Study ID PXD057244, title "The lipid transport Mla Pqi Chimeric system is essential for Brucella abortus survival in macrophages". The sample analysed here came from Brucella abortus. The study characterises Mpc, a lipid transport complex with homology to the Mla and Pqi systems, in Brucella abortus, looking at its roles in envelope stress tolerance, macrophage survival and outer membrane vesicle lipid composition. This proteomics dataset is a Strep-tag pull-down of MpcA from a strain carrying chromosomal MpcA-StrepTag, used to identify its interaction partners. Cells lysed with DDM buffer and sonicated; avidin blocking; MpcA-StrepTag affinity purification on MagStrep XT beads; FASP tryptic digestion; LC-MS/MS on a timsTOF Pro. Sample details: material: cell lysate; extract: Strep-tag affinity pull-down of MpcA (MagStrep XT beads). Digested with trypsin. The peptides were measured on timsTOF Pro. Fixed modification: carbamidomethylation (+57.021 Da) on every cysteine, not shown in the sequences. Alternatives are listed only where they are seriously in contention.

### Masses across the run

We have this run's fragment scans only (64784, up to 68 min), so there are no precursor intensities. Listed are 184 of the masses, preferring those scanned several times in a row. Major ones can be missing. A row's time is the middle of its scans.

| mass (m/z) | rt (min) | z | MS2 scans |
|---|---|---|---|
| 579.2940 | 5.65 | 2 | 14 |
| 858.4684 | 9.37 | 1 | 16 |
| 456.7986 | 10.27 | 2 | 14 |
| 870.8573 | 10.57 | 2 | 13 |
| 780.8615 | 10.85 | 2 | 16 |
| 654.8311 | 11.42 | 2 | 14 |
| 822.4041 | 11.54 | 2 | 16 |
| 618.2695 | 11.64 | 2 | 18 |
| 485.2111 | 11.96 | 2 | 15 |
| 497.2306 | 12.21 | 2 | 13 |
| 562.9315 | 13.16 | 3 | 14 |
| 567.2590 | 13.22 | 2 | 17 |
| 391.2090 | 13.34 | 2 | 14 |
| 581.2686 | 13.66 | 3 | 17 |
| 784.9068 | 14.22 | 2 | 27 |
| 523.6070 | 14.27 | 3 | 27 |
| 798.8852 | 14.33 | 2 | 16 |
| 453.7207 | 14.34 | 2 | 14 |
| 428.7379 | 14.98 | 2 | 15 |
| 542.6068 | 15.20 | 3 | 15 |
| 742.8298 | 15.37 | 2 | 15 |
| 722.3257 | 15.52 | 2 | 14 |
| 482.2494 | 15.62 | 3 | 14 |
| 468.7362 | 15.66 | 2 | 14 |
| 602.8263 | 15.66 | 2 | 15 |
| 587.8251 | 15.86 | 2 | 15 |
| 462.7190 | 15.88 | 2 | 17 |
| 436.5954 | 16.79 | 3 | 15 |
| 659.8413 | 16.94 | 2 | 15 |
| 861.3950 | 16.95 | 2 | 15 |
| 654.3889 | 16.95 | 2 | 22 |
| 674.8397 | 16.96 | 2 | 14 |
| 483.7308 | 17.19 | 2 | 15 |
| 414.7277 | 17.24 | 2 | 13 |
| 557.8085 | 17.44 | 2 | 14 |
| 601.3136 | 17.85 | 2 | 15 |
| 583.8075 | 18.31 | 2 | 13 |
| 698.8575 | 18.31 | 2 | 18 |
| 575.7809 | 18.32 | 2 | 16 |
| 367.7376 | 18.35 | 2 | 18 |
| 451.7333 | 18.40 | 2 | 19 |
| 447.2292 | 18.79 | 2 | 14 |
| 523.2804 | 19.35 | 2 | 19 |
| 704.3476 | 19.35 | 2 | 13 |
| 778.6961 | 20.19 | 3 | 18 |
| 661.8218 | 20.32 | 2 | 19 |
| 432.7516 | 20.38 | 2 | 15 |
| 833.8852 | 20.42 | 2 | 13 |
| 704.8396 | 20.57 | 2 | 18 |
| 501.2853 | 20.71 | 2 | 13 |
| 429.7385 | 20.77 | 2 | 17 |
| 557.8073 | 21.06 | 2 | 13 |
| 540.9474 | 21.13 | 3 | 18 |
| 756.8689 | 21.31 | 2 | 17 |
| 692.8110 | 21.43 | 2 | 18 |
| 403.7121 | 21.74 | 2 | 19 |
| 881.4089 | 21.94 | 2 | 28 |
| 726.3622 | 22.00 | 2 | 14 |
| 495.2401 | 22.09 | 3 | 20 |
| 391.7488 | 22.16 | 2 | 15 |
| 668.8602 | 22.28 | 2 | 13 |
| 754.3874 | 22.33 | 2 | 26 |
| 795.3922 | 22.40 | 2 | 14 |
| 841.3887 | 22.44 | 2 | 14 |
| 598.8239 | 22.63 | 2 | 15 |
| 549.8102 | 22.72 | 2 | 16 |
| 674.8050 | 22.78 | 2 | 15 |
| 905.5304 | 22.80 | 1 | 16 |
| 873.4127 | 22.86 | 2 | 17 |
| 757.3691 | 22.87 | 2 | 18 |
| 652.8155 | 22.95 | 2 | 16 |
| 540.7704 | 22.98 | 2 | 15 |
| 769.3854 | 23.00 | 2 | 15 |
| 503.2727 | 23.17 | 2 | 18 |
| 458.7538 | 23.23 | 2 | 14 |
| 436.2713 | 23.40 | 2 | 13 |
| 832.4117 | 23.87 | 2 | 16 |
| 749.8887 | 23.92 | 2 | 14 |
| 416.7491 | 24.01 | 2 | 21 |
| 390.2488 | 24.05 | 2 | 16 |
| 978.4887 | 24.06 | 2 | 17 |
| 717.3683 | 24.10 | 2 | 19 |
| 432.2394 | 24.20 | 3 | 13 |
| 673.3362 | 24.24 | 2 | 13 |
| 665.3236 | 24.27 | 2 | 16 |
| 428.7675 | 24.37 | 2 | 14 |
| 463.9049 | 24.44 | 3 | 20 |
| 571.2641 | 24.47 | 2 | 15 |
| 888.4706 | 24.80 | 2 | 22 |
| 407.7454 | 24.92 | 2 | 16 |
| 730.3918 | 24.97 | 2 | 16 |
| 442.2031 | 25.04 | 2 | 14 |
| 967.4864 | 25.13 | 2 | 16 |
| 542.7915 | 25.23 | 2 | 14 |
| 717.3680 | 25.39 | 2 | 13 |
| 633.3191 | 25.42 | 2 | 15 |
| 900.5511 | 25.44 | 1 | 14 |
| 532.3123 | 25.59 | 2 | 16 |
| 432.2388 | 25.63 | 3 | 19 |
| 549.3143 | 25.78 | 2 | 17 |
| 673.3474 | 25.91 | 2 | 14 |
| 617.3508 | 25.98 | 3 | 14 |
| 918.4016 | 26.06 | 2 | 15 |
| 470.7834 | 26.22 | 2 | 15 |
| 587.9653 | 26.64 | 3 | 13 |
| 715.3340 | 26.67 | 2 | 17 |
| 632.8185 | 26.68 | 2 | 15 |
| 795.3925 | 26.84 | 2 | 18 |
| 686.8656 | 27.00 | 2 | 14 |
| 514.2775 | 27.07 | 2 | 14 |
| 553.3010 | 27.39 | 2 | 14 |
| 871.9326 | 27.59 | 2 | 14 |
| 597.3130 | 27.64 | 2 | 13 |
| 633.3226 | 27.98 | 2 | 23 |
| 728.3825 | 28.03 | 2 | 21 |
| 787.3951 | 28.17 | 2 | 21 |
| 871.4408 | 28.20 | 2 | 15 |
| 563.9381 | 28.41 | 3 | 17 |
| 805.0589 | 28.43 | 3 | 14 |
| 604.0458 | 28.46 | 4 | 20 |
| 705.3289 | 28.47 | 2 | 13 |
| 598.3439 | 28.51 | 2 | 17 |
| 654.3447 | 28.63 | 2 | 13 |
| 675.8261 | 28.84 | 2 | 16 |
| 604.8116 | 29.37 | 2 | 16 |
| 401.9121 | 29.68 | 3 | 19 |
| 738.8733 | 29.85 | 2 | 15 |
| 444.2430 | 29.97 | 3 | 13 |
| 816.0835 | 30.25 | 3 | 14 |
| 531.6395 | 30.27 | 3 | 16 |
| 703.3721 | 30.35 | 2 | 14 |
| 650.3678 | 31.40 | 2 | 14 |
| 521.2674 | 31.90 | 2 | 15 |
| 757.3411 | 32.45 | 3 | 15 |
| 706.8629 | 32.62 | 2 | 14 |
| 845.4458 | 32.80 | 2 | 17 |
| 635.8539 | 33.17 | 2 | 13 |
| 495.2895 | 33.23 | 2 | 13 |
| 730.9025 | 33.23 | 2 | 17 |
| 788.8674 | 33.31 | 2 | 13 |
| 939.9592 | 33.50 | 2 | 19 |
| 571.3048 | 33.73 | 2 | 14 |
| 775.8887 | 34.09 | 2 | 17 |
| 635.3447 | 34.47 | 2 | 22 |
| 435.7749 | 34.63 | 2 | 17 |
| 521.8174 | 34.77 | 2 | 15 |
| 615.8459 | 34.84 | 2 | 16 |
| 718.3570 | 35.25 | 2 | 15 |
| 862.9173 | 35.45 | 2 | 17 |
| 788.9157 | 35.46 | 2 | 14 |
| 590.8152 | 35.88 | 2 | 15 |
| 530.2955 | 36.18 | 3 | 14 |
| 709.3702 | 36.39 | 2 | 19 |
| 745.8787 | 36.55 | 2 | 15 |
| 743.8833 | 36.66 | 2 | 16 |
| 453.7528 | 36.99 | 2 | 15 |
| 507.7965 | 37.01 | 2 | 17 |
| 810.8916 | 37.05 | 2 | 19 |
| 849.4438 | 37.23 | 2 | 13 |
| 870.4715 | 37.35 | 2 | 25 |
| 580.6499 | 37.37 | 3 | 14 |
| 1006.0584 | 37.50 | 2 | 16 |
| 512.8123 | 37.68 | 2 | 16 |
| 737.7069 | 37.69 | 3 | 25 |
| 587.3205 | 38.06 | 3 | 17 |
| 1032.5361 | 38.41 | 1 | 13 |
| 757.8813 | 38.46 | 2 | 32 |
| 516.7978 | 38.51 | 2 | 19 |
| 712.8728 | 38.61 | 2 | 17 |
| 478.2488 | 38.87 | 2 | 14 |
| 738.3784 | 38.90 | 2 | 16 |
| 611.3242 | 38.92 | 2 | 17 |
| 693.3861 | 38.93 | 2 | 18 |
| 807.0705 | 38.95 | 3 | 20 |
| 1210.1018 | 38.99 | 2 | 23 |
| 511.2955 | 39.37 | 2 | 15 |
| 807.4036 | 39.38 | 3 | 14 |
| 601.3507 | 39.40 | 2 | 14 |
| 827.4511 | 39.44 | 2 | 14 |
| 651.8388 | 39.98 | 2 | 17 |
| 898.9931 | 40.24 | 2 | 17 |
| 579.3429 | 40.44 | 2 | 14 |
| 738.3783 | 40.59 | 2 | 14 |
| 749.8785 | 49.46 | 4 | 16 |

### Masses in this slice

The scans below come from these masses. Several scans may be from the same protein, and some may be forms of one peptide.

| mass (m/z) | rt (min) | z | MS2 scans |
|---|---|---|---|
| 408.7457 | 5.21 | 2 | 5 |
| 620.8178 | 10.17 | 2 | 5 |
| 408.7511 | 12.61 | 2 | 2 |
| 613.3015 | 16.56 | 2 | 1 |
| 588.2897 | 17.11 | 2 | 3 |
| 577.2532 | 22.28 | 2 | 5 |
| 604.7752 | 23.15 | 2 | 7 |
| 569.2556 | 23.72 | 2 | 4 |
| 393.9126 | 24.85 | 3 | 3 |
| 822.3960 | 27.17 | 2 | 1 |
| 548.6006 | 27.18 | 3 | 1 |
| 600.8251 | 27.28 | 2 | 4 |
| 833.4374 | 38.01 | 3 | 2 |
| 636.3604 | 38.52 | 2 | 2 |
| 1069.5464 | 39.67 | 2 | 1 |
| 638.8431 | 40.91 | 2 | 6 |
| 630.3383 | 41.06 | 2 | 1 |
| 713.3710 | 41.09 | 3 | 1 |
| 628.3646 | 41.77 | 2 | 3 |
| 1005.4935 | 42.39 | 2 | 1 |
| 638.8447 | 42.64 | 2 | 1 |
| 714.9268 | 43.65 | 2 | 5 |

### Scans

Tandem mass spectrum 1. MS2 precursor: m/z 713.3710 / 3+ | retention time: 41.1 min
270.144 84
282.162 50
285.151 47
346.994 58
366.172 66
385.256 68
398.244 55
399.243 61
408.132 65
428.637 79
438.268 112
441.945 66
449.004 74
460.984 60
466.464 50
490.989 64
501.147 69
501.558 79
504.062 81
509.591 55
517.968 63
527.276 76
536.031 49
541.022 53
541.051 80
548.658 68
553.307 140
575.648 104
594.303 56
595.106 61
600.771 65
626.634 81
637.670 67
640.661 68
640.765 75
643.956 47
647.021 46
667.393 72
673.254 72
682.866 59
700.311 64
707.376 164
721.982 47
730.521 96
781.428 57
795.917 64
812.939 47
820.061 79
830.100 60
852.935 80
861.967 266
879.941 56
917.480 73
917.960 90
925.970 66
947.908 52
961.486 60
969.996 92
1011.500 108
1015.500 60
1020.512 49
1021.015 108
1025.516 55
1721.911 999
Interpreted peaks: y3 +YKK = 438.268 | y4 +D = 553.307 | y8 = 1011.500 | y15++ = 812.939 | y16 +P = 1721.911 | y17++ +E = 925.970 | y16-NH3++ = 852.935 | b3-H2O = 270.144 | prec-H2O+++ = 707.376
Putative peptide: VTSEPASGLTALTEDLDYKK, probability 90%
From: NuoE, NADH dehydrogenase I, E subunit (nuoE, Q57DU7)

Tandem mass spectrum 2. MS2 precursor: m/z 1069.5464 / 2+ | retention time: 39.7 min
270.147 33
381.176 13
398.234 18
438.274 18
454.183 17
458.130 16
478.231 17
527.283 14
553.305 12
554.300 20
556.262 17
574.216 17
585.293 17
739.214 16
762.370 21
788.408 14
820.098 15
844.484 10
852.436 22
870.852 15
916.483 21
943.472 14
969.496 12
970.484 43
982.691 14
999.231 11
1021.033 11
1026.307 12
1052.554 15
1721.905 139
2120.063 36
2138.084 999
Same neutral mass as scan 1, at another charge. The peaks in common include that scan's y3, y4 and y16.
Interpreted peaks: y3 +YKK = 438.274 | y4 +D = 553.305 | y16 = 1721.905 | y18++ +SE = 969.496 | b6 = 585.293 | b10 = 943.472 | b3-H2O = 270.147
Putative peptide: VTSEPASGLTALTEDLDYKK, probability 90%
From: NuoE, NADH dehydrogenase I, E subunit (nuoE, Q57DU7)

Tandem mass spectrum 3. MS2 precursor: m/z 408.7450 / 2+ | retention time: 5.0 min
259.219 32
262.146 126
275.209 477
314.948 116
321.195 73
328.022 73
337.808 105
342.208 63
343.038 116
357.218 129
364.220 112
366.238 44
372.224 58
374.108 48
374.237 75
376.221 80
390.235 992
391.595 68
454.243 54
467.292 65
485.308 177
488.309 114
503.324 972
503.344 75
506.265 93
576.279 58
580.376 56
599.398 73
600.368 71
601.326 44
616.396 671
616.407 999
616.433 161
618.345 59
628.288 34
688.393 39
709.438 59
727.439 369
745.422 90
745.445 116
Interpreted peaks: y2 +KK = 275.209 | y3 +D = 390.235 | y4 +I = 503.324 | y5 +I = 616.407 | y6 +E = 745.445 | y3-H2O = 372.224 | y4-H2O = 485.308 | y6-H2O = 727.439 | y6-H2O++ = 364.220
Putative peptide: AEIIDKK, probability 95%
From: Hypothetical sugar ABC transporter periplasmic sugar-binding protein (BruAb2_0915, Q576Y3)

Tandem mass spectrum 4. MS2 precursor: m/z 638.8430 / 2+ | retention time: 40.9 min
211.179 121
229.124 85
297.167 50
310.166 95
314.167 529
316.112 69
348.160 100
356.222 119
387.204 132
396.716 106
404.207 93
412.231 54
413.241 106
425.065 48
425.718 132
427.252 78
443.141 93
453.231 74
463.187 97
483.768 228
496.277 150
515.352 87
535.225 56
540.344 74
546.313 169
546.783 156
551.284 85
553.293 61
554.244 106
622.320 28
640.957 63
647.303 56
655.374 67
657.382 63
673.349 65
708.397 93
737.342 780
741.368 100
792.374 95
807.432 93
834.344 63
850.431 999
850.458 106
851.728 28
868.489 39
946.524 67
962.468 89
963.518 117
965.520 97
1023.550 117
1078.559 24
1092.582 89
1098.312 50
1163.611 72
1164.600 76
Interpreted peaks: y4 = 404.207 | y5 +F = 551.284 | y6 +A = 622.320 | y7 +D = 737.342 | y8 +I = 850.431 | y8++ = 425.718 | y9 +I = 963.518 | y10++ +E = 546.783 | y11 +A = 1163.611 | b3 +LAE = 314.167 | b4 +I = 427.252 | b5 +I = 540.344 | b6 +D = 655.374 | b7-H2O = 708.397 | internal IIDA = 413.241
Putative peptide: LAEIIDAFEAGK, probability 99%
From: NuoE, NADH dehydrogenase I, E subunit (nuoE, Q57DU7)

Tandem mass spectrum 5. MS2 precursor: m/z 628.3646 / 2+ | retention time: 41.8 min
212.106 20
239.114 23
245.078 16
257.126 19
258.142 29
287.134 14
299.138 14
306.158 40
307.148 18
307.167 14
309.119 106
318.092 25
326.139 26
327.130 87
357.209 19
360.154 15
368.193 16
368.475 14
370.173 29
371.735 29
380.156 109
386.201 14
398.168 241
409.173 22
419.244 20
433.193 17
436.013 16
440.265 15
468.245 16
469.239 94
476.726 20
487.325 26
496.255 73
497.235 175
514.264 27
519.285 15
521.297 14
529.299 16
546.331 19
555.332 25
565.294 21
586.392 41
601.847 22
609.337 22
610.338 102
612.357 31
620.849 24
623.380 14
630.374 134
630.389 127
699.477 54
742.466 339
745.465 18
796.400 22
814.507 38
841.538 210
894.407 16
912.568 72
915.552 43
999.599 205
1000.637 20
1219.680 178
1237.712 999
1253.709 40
Interpreted peaks: y2 +MR = 306.158 | y3 +L = 419.244 | y6 +IPL = 742.466 | y6++ = 371.735 | y7 +V = 841.538 | y8 +A = 912.568 | y9 +S = 999.599 | b2 +QQ = 257.126 | b5 +SAV = 514.264 | y5-NH3 = 612.357 | y10-H2O++ = 555.332 | b2-H2O = 239.114 | b3-NH3 = 327.130 | b4-NH3 = 398.168 | b5-H2O = 496.255 | b5-NH3 = 497.235 | b6-H2O = 609.337 | internal QSA = 287.134 | internal QSAV = 386.201
Putative peptide: QQSAVIPLLMR, probability 99%
From: NuoE, NADH dehydrogenase I, E subunit (nuoE, Q57DU7)

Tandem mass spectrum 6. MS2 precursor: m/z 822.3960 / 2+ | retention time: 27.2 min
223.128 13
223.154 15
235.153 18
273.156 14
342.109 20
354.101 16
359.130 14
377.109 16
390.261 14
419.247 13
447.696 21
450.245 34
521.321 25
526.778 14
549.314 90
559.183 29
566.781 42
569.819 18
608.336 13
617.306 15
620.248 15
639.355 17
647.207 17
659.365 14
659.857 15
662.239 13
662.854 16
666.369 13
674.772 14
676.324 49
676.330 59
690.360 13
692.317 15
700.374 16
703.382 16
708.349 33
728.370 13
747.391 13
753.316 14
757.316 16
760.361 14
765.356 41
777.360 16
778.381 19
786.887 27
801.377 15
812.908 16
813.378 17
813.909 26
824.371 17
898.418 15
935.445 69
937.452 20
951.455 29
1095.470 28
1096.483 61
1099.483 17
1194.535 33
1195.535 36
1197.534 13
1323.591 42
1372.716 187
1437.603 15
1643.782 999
Interpreted peaks: y3 +MLR = 419.247 | y5 +PC = 676.324 | y6 +T = 777.360 | y8 +GT = 935.445 | y9 +C = 1095.470 | y10 +V = 1194.535 | y13++ +HIQ = 786.887 | b4 = 450.245 | b5 +V = 549.314 | y6-NH3 = 760.361 | b6-NH3 = 692.317 | a5 = 521.321 | prec-H2O++ = 813.378 | prec = 1643.782 | y10 iso1 = 1195.535
Putative peptide: AHIQVCGTTPCMLR, probability 99%
From: NuoE, NADH dehydrogenase I, E subunit (nuoE, Q57DU7)

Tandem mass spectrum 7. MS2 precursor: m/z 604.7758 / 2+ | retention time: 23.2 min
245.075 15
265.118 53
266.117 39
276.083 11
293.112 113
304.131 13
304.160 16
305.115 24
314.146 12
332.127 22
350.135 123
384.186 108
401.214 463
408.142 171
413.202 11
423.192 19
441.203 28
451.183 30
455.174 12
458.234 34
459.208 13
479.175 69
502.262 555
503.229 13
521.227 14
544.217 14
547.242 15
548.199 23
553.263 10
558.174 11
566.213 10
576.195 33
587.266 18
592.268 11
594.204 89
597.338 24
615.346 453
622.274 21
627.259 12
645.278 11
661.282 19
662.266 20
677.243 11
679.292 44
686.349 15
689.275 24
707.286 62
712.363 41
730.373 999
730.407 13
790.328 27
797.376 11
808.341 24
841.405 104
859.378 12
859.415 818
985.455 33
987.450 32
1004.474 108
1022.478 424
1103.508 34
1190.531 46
Interpreted peaks: y2 +ER = 304.160 | y3 +P = 401.214 | y4 +T = 502.262 | y5 +L = 615.346 | y6 +D = 730.373 | y7 +E = 859.415 | y8 +Y = 1022.478 | b3 +DAY = 350.135 | b4 +E = 479.175 | b5 +D = 594.204 | b6 +L = 707.286 | b7 +T = 808.341 | y3-NH3 = 384.186 | y5-H2O = 597.338 | y6-H2O = 712.363 | y7-H2O = 841.405 | y8-H2O = 1004.474 | y8-NH3++ = 503.229 | b3-H2O = 332.127 | b5-H2O = 576.195 | b6-H2O = 689.275 | b7-H2O = 790.328 | a4 = 451.183 | a5 = 566.213 | a6 = 679.292 | internal ED = 245.075 | internal YE-CO = 265.118 | internal YE = 293.112 | internal YED = 408.142 | internal EDLT = 459.208 | internal YEDL = 521.227
Putative peptide: DAYEDLTPER, probability 99%
From: NuoE, NADH dehydrogenase I, E subunit (nuoE, Q57DU7)

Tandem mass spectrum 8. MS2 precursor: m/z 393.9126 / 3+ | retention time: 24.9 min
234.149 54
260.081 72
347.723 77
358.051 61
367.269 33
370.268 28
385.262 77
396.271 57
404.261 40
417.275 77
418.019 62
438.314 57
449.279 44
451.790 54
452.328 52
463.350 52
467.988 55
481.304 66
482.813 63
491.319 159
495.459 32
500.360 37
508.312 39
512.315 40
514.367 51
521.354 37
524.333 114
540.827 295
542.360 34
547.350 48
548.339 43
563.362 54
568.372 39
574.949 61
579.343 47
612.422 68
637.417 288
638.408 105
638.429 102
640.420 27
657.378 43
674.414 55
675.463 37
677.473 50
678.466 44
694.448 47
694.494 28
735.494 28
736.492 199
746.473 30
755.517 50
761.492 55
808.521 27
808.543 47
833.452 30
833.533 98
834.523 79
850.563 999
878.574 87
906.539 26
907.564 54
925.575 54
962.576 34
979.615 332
Interpreted peaks: y3 +PIR = 385.262 | y7 = 850.563 | y8 +E = 979.615 | y9++ +T = 540.827 | y4-NH3 = 524.333 | y5-NH3 = 637.417 | y6-NH3 = 736.492 | y7-NH3 = 833.533 | y7-NH3++ = 417.275 | y8-NH3 = 962.576 | y8-H2O++ = 481.304 | internal PVLRP = 563.362
Putative peptide: VTEPVLRPIR, probability 90%
From: YGGT family protein (BruAb1_1967, Q57AR3)

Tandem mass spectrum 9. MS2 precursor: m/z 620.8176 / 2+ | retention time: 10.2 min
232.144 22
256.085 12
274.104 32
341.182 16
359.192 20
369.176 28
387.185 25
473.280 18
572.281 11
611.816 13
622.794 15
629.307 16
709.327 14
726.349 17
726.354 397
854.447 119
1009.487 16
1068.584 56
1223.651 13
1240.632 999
Interpreted peaks: y2 +GR = 232.144 | y5 +PQD = 572.281 | y6 +G = 629.307 | y7 +P = 726.354 | y8 +K = 854.447 | y10 +TI = 1068.584 | b3 +GDT = 274.104 | b4 +I = 387.185 | b10 = 1009.487 | y7-NH3 = 709.327 | b4-H2O = 369.176 | a4 = 359.192 | prec-H2O++ = 611.816 | prec = 1240.632
Putative peptide: GDTIKPGPQDGR, probability 99%
From: NuoE, NADH dehydrogenase I, E subunit (nuoE, Q57DU7)

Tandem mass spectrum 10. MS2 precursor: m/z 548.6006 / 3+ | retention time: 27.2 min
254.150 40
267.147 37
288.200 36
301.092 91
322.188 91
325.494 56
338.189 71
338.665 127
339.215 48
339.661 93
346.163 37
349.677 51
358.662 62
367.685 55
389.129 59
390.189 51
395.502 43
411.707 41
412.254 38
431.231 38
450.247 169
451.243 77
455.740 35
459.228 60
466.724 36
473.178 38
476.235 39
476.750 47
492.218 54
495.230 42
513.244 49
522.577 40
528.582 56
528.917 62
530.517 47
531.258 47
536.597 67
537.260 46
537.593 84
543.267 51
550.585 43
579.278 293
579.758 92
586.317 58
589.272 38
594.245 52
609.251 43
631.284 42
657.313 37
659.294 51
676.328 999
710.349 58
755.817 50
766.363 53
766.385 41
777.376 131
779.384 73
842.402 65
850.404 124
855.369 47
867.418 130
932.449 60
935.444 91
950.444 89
The same neutral mass as scan 6, at another charge and at about the same time. Recurring here: scan 6's b4, y5, y6 and y8.
Interpreted peaks: y2 +LR = 288.200 | y4 +CM = 579.278 | y5 +P = 676.328 | y5++ = 338.665 | y6 +T = 777.376 | y8 +GT = 935.444 | b3 +AHI = 322.188 | b4 +Q = 450.247 | b7 +VCG = 766.363 | b8 +T = 867.418 | y5-NH3 = 659.294 | y8-H2O++ = 459.228 | b9-H2O = 950.444 | internal PCM = 389.129
Putative peptide: AHIQVCGTTPCMLR, probability 99%
From: NuoE, NADH dehydrogenase I, E subunit (nuoE, Q57DU7)

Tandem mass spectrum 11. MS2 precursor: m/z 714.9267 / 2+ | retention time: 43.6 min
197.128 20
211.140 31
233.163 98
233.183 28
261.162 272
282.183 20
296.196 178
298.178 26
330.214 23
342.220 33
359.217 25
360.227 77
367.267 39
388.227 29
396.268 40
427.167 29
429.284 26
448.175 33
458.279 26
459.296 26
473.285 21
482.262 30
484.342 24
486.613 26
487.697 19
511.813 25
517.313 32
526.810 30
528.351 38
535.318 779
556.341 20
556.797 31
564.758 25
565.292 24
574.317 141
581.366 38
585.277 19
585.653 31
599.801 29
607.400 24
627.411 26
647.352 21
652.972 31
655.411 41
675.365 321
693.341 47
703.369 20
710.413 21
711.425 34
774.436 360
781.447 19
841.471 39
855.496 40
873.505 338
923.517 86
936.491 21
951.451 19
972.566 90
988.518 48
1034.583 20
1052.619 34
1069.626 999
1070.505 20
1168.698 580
Interpreted peaks: y5 = 574.317 | y6 +T = 675.365 | y7 +V = 774.436 | y8 +V = 873.505 | y9 +V = 972.566 | y10 +P = 1069.626 | y10++ = 535.318 | y11 +V = 1168.698 | b2 +LF = 261.162 | b3 +V = 360.227 | b5 +PV = 556.341 | b6 +V = 655.411 | y8-H2O = 855.496 | y10-NH3 = 1052.619 | y10-NH3++ = 526.810 | b3-H2O = 342.220 | a2 = 233.163 | a5 = 528.351 | internal VP = 197.128 | internal VPV = 296.196
Putative peptide: LFVPVVVTAENLK, probability 99%
From: Hypothetical sugar ABC transporter periplasmic sugar-binding protein (BruAb2_0915, Q576Y3)

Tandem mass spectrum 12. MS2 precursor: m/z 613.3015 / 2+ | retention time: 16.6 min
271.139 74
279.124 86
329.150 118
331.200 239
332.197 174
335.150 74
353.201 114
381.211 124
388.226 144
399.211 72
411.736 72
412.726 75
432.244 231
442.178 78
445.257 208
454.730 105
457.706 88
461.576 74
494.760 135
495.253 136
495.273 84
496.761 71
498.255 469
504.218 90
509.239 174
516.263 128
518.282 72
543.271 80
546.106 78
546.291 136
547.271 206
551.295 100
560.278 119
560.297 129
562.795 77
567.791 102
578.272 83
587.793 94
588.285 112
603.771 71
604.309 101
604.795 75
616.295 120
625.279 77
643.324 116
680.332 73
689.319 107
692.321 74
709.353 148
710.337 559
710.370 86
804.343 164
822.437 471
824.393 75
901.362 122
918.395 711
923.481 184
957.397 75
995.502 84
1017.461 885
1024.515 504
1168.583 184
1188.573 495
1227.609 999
Interpreted peaks: y3 +PSK = 331.200 | y4 +T = 432.244 | y5 +N = 546.291 | y6 +Y = 709.353 | y7 +L = 822.437 | y8 +T = 923.481 | y9 +T = 1024.515 | b5 = 516.263 | y6-NH3 = 692.321 | b5-H2O = 498.255
Putative peptide: AETTLYNTPSK isolated at M+1, probability 70%
From: Hypothetical sugar ABC transporter periplasmic sugar-binding protein (BruAb2_0915, Q576Y3), if the peptide is right

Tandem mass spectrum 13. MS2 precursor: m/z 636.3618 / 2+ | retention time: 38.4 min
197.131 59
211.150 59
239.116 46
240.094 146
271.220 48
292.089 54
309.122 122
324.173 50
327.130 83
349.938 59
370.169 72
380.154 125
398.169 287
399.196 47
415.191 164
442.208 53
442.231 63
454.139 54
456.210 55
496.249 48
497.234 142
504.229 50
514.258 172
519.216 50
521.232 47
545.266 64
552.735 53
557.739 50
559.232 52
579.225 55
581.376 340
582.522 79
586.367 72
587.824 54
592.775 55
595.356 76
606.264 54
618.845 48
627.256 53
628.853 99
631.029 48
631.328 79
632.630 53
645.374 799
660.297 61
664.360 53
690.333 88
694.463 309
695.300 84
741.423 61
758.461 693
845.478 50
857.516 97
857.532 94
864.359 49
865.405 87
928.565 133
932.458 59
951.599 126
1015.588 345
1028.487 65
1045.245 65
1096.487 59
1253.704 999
Against scan 5, this peptide measures about 15.99 Da heavier. Shared peaks include that scan's b5. Moved by the same mass: scan 5's y6 to 758.461, y7 to 857.532, y8 to 928.565, y9 to 1015.588.
Interpreted peaks: y5 = 645.374 | y6 +I = 758.461 | y7 +V = 857.532 | y8 +A = 928.565 | y9 +S = 1015.588 | b4 = 415.191 | b5 +V = 514.258 | y5-CH4SO = 581.376 | y6-CH4SO = 694.463 | y6-NH3 = 741.423 | y9-CH4SO = 951.599 | b2-H2O = 239.116 | b2-NH3 = 240.094 | b3-NH3 = 327.130 | b4-NH3 = 398.169 | b5-H2O = 496.249 | b5-NH3 = 497.234
Putative peptide: QQSAVIPLLM[Oxidation]R, probability 99%
From: NuoE, NADH dehydrogenase I, E subunit (nuoE, Q57DU7)

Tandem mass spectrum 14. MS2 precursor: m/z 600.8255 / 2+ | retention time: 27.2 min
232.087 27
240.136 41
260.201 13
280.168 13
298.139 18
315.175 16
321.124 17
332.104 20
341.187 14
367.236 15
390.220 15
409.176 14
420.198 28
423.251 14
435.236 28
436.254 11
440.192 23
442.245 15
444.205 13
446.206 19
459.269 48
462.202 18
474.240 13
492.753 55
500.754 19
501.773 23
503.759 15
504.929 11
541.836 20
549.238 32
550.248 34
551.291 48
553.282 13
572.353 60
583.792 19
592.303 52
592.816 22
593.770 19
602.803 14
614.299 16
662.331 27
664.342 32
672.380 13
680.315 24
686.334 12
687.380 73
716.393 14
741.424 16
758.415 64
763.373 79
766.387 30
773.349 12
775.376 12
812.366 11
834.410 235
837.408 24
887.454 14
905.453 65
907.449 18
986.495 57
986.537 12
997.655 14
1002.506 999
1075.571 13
Interpreted peaks: y4 = 549.238 | y5 +L = 662.331 | y6 +T = 763.373 | y7 +A = 834.410 | y8 +A = 905.453 | y9 +P = 1002.506 | y10++ +V = 551.291 | b4 = 367.236 | y8-H2O = 887.454 | y9-H2O++ = 492.753 | prec-NH3++ = 592.303 | internal PAA = 240.136 | internal ATLC = 446.206 | internal TLCV = 474.240 | internal PAATLC = 614.299
Putative peptide: VVPAATLCVDR, probability 99%
From: Hypothetical sugar ABC transporter periplasmic sugar-binding protein (BruAb2_0915, Q576Y3)

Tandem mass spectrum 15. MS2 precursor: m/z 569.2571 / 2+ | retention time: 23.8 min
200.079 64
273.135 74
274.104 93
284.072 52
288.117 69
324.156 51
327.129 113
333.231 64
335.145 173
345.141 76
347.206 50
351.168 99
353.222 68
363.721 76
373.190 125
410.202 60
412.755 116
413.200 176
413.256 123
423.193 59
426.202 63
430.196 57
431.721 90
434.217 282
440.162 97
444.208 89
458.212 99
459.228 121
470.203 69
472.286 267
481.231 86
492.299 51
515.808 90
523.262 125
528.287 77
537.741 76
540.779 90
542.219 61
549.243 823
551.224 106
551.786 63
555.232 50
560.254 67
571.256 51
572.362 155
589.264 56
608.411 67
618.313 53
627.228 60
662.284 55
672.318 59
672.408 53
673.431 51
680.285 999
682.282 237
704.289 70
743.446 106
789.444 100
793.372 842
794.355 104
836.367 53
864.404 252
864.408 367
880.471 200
Interpreted peaks: y2 +CR = 335.145 | y3 +V = 434.217 | y4 +D = 549.243 | y5 +M = 680.285 | y6 +L = 793.372 | y7 +A = 864.408 | b3 +GSE = 274.104 | b4 +A = 345.141 | b6 +LM = 589.264 | b7 +D = 704.289 | y5-H2O = 662.284 | b4-H2O = 327.129 | b6-H2O = 571.256 | prec-H2O++ = 560.254 | internal SEA = 288.117 | internal LMDV = 459.228
Putative peptide: GSEALMDVCR, probability 99%
From: NuoE, NADH dehydrogenase I, E subunit (nuoE, Q57DU7)

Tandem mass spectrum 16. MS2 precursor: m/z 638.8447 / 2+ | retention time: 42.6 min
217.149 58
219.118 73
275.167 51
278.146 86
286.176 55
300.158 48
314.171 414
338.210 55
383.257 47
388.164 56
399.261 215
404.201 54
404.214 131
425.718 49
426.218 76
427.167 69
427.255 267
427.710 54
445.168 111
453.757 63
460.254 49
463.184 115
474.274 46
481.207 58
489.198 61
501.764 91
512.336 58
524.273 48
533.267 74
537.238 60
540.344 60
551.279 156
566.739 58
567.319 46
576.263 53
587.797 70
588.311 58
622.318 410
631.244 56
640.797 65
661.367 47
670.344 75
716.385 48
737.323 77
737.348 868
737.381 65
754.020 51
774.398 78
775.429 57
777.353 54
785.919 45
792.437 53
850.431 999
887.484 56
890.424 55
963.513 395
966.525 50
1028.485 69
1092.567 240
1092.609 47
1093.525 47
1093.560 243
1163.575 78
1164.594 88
Same precursor as scan 4, but 2 min later. The peaks in common include that scan's b5, y4, y5, y6, y7, y8, y8++ and y9.
Interpreted peaks: y3 +AGK = 275.167 | y4 +E = 404.214 | y5 +F = 551.279 | y6 +A = 622.318 | y7 +D = 737.348 | y8 +I = 850.431 | y8++ = 425.718 | y9 +I = 963.513 | y10 +E = 1092.567 | b3 +LAE = 314.171 | b4 +I = 427.255 | b5 +I = 540.344 | y5-H2O = 533.267 | a3 = 286.176 | a4 = 399.261 | internal IDA = 300.158 | internal DAFE = 463.184
Putative peptide: LAEIIDAFEAGK, probability 99%
From: NuoE, NADH dehydrogenase I, E subunit (nuoE, Q57DU7)

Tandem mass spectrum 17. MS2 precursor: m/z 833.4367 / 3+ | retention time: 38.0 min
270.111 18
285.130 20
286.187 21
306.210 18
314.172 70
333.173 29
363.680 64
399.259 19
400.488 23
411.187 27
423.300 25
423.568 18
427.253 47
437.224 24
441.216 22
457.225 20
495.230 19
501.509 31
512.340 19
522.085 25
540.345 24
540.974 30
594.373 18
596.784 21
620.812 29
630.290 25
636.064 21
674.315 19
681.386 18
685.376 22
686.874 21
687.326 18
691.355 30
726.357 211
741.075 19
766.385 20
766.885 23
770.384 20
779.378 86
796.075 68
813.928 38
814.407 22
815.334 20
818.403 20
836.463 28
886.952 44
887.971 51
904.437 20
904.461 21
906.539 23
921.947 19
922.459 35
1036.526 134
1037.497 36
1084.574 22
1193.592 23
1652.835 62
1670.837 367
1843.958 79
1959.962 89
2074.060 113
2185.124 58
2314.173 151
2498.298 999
Compared with scan 16, the neutral mass is about 1221.61 Da heavier. The peaks in common include scan 16's b3, b4 and b5. Shifted by that mass, divided by the ion's charge: scan 16's y6 to 1843.958 (y18 here), y8++ to 1036.526 (y20++ here), y9 to 2185.124 (y21 here), y10 to 2314.173 (y22 here).
Interpreted peaks: y7 = 726.357 | y7++ = 363.680 | y12++ = 620.812 | y17++ = 886.952 | y18 +A = 1843.958 | y18++ = 922.459 | y20++ +ID = 1036.526 | y21 +I = 2185.124 | y22 +E = 2314.173 | b3 +LAE = 314.172 | b4 +I = 427.253 | b5 +I = 540.345 | b15++ = 766.385 | b16-H2O++ = 813.928 | b16-NH3++ = 814.407 | a4 = 399.259 | prec = 2498.298 | b15++ iso1 = 766.885
Putative peptide: LAEIIDAFEAGKGDTIKPGPQDGR, probability 90%
From: NuoE, NADH dehydrogenase I, E subunit (nuoE, Q57DU7)

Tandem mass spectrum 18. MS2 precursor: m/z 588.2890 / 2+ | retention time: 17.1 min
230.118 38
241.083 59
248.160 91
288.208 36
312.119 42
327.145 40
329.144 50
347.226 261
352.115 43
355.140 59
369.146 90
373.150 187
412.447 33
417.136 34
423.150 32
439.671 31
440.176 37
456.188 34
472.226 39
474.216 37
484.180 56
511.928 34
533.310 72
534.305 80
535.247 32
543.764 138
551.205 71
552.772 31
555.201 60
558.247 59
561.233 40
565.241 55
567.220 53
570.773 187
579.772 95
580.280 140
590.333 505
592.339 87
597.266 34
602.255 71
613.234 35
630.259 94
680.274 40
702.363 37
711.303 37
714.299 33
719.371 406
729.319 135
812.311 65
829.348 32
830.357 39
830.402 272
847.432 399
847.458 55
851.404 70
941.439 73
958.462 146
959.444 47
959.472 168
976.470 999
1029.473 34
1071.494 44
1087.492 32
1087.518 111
Interpreted peaks: y2 +TK = 248.160 | y3 +V = 347.226 | y4 +W = 533.310 | y5 +G = 590.333 | y6 +E = 719.371 | y7 +Q = 847.432 | y8 +E = 976.470 | y9++ +Q = 552.772 | b3 +AQE = 329.144 | b7 = 829.348 | b9 +VT = 1029.473 | y7-NH3 = 830.402 | y8-H2O = 958.462 | y8-NH3 = 959.444 | y9-NH3 = 1087.518 | y9-H2O++ = 543.764 | b3-NH3 = 312.119 | b4-NH3 = 440.176 | b7-NH3 = 812.311 | prec-NH3++ = 579.772 | internal EGW-H2O = 355.140 | internal EGW = 373.150 | y8-H2O iso1 = 959.472
Putative peptide: AQEQEGWVTK, probability 99%
From: NuoE, NADH dehydrogenase I, E subunit (nuoE, Q57DU7)

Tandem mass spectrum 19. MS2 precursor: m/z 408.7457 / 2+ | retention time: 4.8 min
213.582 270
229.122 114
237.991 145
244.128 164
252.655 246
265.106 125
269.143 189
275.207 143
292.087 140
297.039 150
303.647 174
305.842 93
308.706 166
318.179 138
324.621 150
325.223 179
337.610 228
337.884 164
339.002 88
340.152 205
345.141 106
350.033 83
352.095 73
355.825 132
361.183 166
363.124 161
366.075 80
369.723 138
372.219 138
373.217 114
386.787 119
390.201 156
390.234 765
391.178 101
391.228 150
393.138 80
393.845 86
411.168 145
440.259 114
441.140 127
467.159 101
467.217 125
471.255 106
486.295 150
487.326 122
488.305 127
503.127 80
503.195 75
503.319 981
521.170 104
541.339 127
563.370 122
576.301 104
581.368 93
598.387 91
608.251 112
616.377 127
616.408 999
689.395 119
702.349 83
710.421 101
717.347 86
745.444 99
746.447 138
The same precursor as scan 3 and at about the same time. Shared peaks include scan 3's y2, y3, y4, y5 and y6.
Interpreted peaks: y2 +KK = 275.207 | y3 +D = 390.234 | y4 +I = 503.319 | y5 +I = 616.408 | y5++ = 308.706 | y6 +E = 745.444 | y3-H2O = 372.219 | y4-NH3 = 486.295 | y5-H2O = 598.387
Putative peptide: AEIIDKK, probability 95%
From: Hypothetical sugar ABC transporter periplasmic sugar-binding protein (BruAb2_0915, Q576Y3)

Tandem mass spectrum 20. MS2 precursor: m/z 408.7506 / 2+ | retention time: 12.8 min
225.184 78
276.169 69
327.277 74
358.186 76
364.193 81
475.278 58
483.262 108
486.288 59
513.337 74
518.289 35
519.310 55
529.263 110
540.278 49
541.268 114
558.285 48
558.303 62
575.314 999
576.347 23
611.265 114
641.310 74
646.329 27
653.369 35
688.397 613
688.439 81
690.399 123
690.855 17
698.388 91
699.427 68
Interpreted peaks: y2 +TR = 276.169 | y4 +LE = 518.289 | y5 +G = 575.314 | y6 +I = 688.397 | y5-NH3 = 558.285
Putative peptide: KIGLETR, probability 99%
From: NuoE, NADH dehydrogenase I, E subunit (nuoE, Q57DU7)

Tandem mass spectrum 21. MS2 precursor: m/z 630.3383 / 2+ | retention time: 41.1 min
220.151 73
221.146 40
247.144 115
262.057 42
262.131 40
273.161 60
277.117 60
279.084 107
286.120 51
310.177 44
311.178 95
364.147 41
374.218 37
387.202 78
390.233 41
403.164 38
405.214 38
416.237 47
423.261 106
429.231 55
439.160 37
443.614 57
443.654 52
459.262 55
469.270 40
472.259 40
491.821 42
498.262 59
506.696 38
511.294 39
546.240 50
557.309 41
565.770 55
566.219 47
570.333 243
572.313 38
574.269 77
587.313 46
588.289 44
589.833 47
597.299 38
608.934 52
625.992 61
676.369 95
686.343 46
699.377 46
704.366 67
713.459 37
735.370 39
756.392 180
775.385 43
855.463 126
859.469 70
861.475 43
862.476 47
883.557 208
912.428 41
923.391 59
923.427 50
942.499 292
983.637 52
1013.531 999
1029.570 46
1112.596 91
Interpreted peaks: y2 +YK = 310.177 | y3 +L = 423.261 | y4 +F = 570.333 | y5 +E = 699.377 | y6 +G = 756.392 | y7 +V = 855.463 | y8 +S = 942.499 | y9 +A = 1013.531 | y10 +V = 1112.596 | b2 +FV = 247.144 | b4 +AS = 405.214 | y9-H2O++ = 498.262 | b4-H2O = 387.202 | internal EF = 277.117
Putative peptide: FVASVGEFLYK, probability 99%
From: YGGT family protein (BruAb1_1967, Q57AR3)

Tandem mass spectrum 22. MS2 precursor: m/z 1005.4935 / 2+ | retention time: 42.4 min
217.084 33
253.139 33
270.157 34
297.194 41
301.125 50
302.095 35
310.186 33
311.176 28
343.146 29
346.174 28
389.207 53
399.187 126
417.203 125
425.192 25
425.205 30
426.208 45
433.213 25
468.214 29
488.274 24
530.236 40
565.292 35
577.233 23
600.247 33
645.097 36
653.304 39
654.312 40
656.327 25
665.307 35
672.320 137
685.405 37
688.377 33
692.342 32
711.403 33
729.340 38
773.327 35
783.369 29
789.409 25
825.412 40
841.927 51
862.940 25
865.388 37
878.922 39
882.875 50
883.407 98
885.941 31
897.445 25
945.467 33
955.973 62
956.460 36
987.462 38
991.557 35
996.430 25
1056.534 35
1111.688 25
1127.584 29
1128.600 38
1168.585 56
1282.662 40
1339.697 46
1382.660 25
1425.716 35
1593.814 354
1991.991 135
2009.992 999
Interpreted peaks: y3 +DYK = 425.205 | y5 +DL = 653.304 | y7 +TE = 883.407 | y10 +TAL = 1168.585 | y13 +SGL = 1425.716 | y15 +PA = 1593.814 | y18++ +TSE = 955.973 | b4 = 417.203 | b7 +PAS = 672.320 | b8 +G = 729.340 | b12 = 1127.584 | y7-H2O = 865.388 | b4-H2O = 399.187 | b7-H2O = 654.312 | b14-H2O = 1339.697 | a4 = 389.207 | prec = 2009.992
Putative peptide: VTSEPASGLTALTEDLDYK, probability 90%
From: NuoE, NADH dehydrogenase I, E subunit (nuoE, Q57DU7)

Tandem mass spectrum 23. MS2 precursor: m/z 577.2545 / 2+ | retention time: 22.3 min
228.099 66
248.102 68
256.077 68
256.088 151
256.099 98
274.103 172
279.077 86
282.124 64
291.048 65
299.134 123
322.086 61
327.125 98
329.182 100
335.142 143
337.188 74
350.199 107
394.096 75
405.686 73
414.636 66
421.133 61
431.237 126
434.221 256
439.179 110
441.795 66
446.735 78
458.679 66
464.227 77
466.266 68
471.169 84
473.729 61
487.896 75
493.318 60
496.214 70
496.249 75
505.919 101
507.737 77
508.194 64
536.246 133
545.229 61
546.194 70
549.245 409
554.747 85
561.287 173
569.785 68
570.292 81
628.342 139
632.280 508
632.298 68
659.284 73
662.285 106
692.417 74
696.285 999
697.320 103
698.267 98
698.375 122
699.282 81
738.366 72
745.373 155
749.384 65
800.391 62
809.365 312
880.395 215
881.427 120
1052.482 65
Compared with scan 15, the neutral mass is about 15.99 Da heavier. Recurring here: scan 15's b3, y3 and y4. Shifted by that mass: that scan's y5 to 696.285, y6 to 809.365, y7 to 880.395.
Interpreted peaks: y3 +VCR = 434.221 | y4 +D = 549.245 | y5 +M[Oxidation] = 696.285 | y6 +L = 809.365 | y7 +A = 880.395 | b3 +GSE = 274.103 | y5-CH4SO = 632.280 | y8-H2O++ = 496.214 | b3-H2O = 256.088 | b4-H2O = 327.125
Putative peptide: GSEALM[Oxidation]DVCR, probability 99%
From: NuoE, NADH dehydrogenase I, E subunit (nuoE, Q57DU7)

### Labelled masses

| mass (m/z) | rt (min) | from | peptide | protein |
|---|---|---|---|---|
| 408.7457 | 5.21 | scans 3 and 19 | AEIIDKK | Hypothetical sugar ABC transporter periplasmic sugar-binding protein (Q576Y3) |
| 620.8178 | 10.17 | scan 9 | GDTIKPGPQDGR | nuoE |
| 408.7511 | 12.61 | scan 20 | KIGLETR | nuoE |
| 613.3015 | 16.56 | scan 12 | AETTLYNTPSK isolated at M+1 (uncertain) | Hypothetical sugar ABC transporter periplasmic sugar-binding protein (Q576Y3), if the peptide is right |
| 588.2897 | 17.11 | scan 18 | AQEQEGWVTK | nuoE |
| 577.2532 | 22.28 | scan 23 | GSEALM[Oxidation]DVCR | nuoE |
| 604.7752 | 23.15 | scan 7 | DAYEDLTPER | nuoE |
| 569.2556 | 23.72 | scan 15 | GSEALMDVCR | nuoE |
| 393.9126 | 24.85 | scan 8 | VTEPVLRPIR | YGGT family protein (Q57AR3) |
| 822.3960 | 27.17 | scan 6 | AHIQVCGTTPCMLR | nuoE |
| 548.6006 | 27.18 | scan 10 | AHIQVCGTTPCMLR | nuoE |
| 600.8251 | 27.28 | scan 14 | VVPAATLCVDR | Hypothetical sugar ABC transporter periplasmic sugar-binding protein (Q576Y3) |
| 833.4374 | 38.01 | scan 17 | LAEIIDAFEAGKGDTIKPGPQDGR | nuoE |
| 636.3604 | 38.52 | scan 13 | QQSAVIPLLM[Oxidation]R | nuoE |
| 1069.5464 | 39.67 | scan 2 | VTSEPASGLTALTEDLDYKK | nuoE |
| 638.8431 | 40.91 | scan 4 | LAEIIDAFEAGK | nuoE |
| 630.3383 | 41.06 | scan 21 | FVASVGEFLYK | YGGT family protein (Q57AR3) |
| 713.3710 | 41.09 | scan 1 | VTSEPASGLTALTEDLDYKK | nuoE |
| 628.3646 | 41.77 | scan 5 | QQSAVIPLLMR | nuoE |
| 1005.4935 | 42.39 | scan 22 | VTSEPASGLTALTEDLDYK | nuoE |
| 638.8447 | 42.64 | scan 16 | LAEIIDAFEAGK | nuoE |
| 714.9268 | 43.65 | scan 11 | LFVPVVVTAENLK | Hypothetical sugar ABC transporter periplasmic sugar-binding protein (Q576Y3) |

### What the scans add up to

- Scans 1, 2, 4, 5, 6, 7, 9, 10, 13, 15, 16, 17, 18, 20, 22 and 23: 11 peptides of NuoE, NADH dehydrogenase I, E subunit (nuoE, Q57DU7). These scans cover residues 38-58, 94-117 and 155-214 of its 237 residues.
- Scans 3, 11, 14 and 19: 3 peptides of Hypothetical sugar ABC transporter periplasmic sugar-binding protein (BruAb2_0915, Q576Y3). These scans cover residues 308-338 of its 350 residues. Scan 12 may belong here too.
- Scans 8 and 21: 2 peptides of YGGT family protein (BruAb1_1967, Q57AR3). These scans cover residues 40-60 of its 96 residues.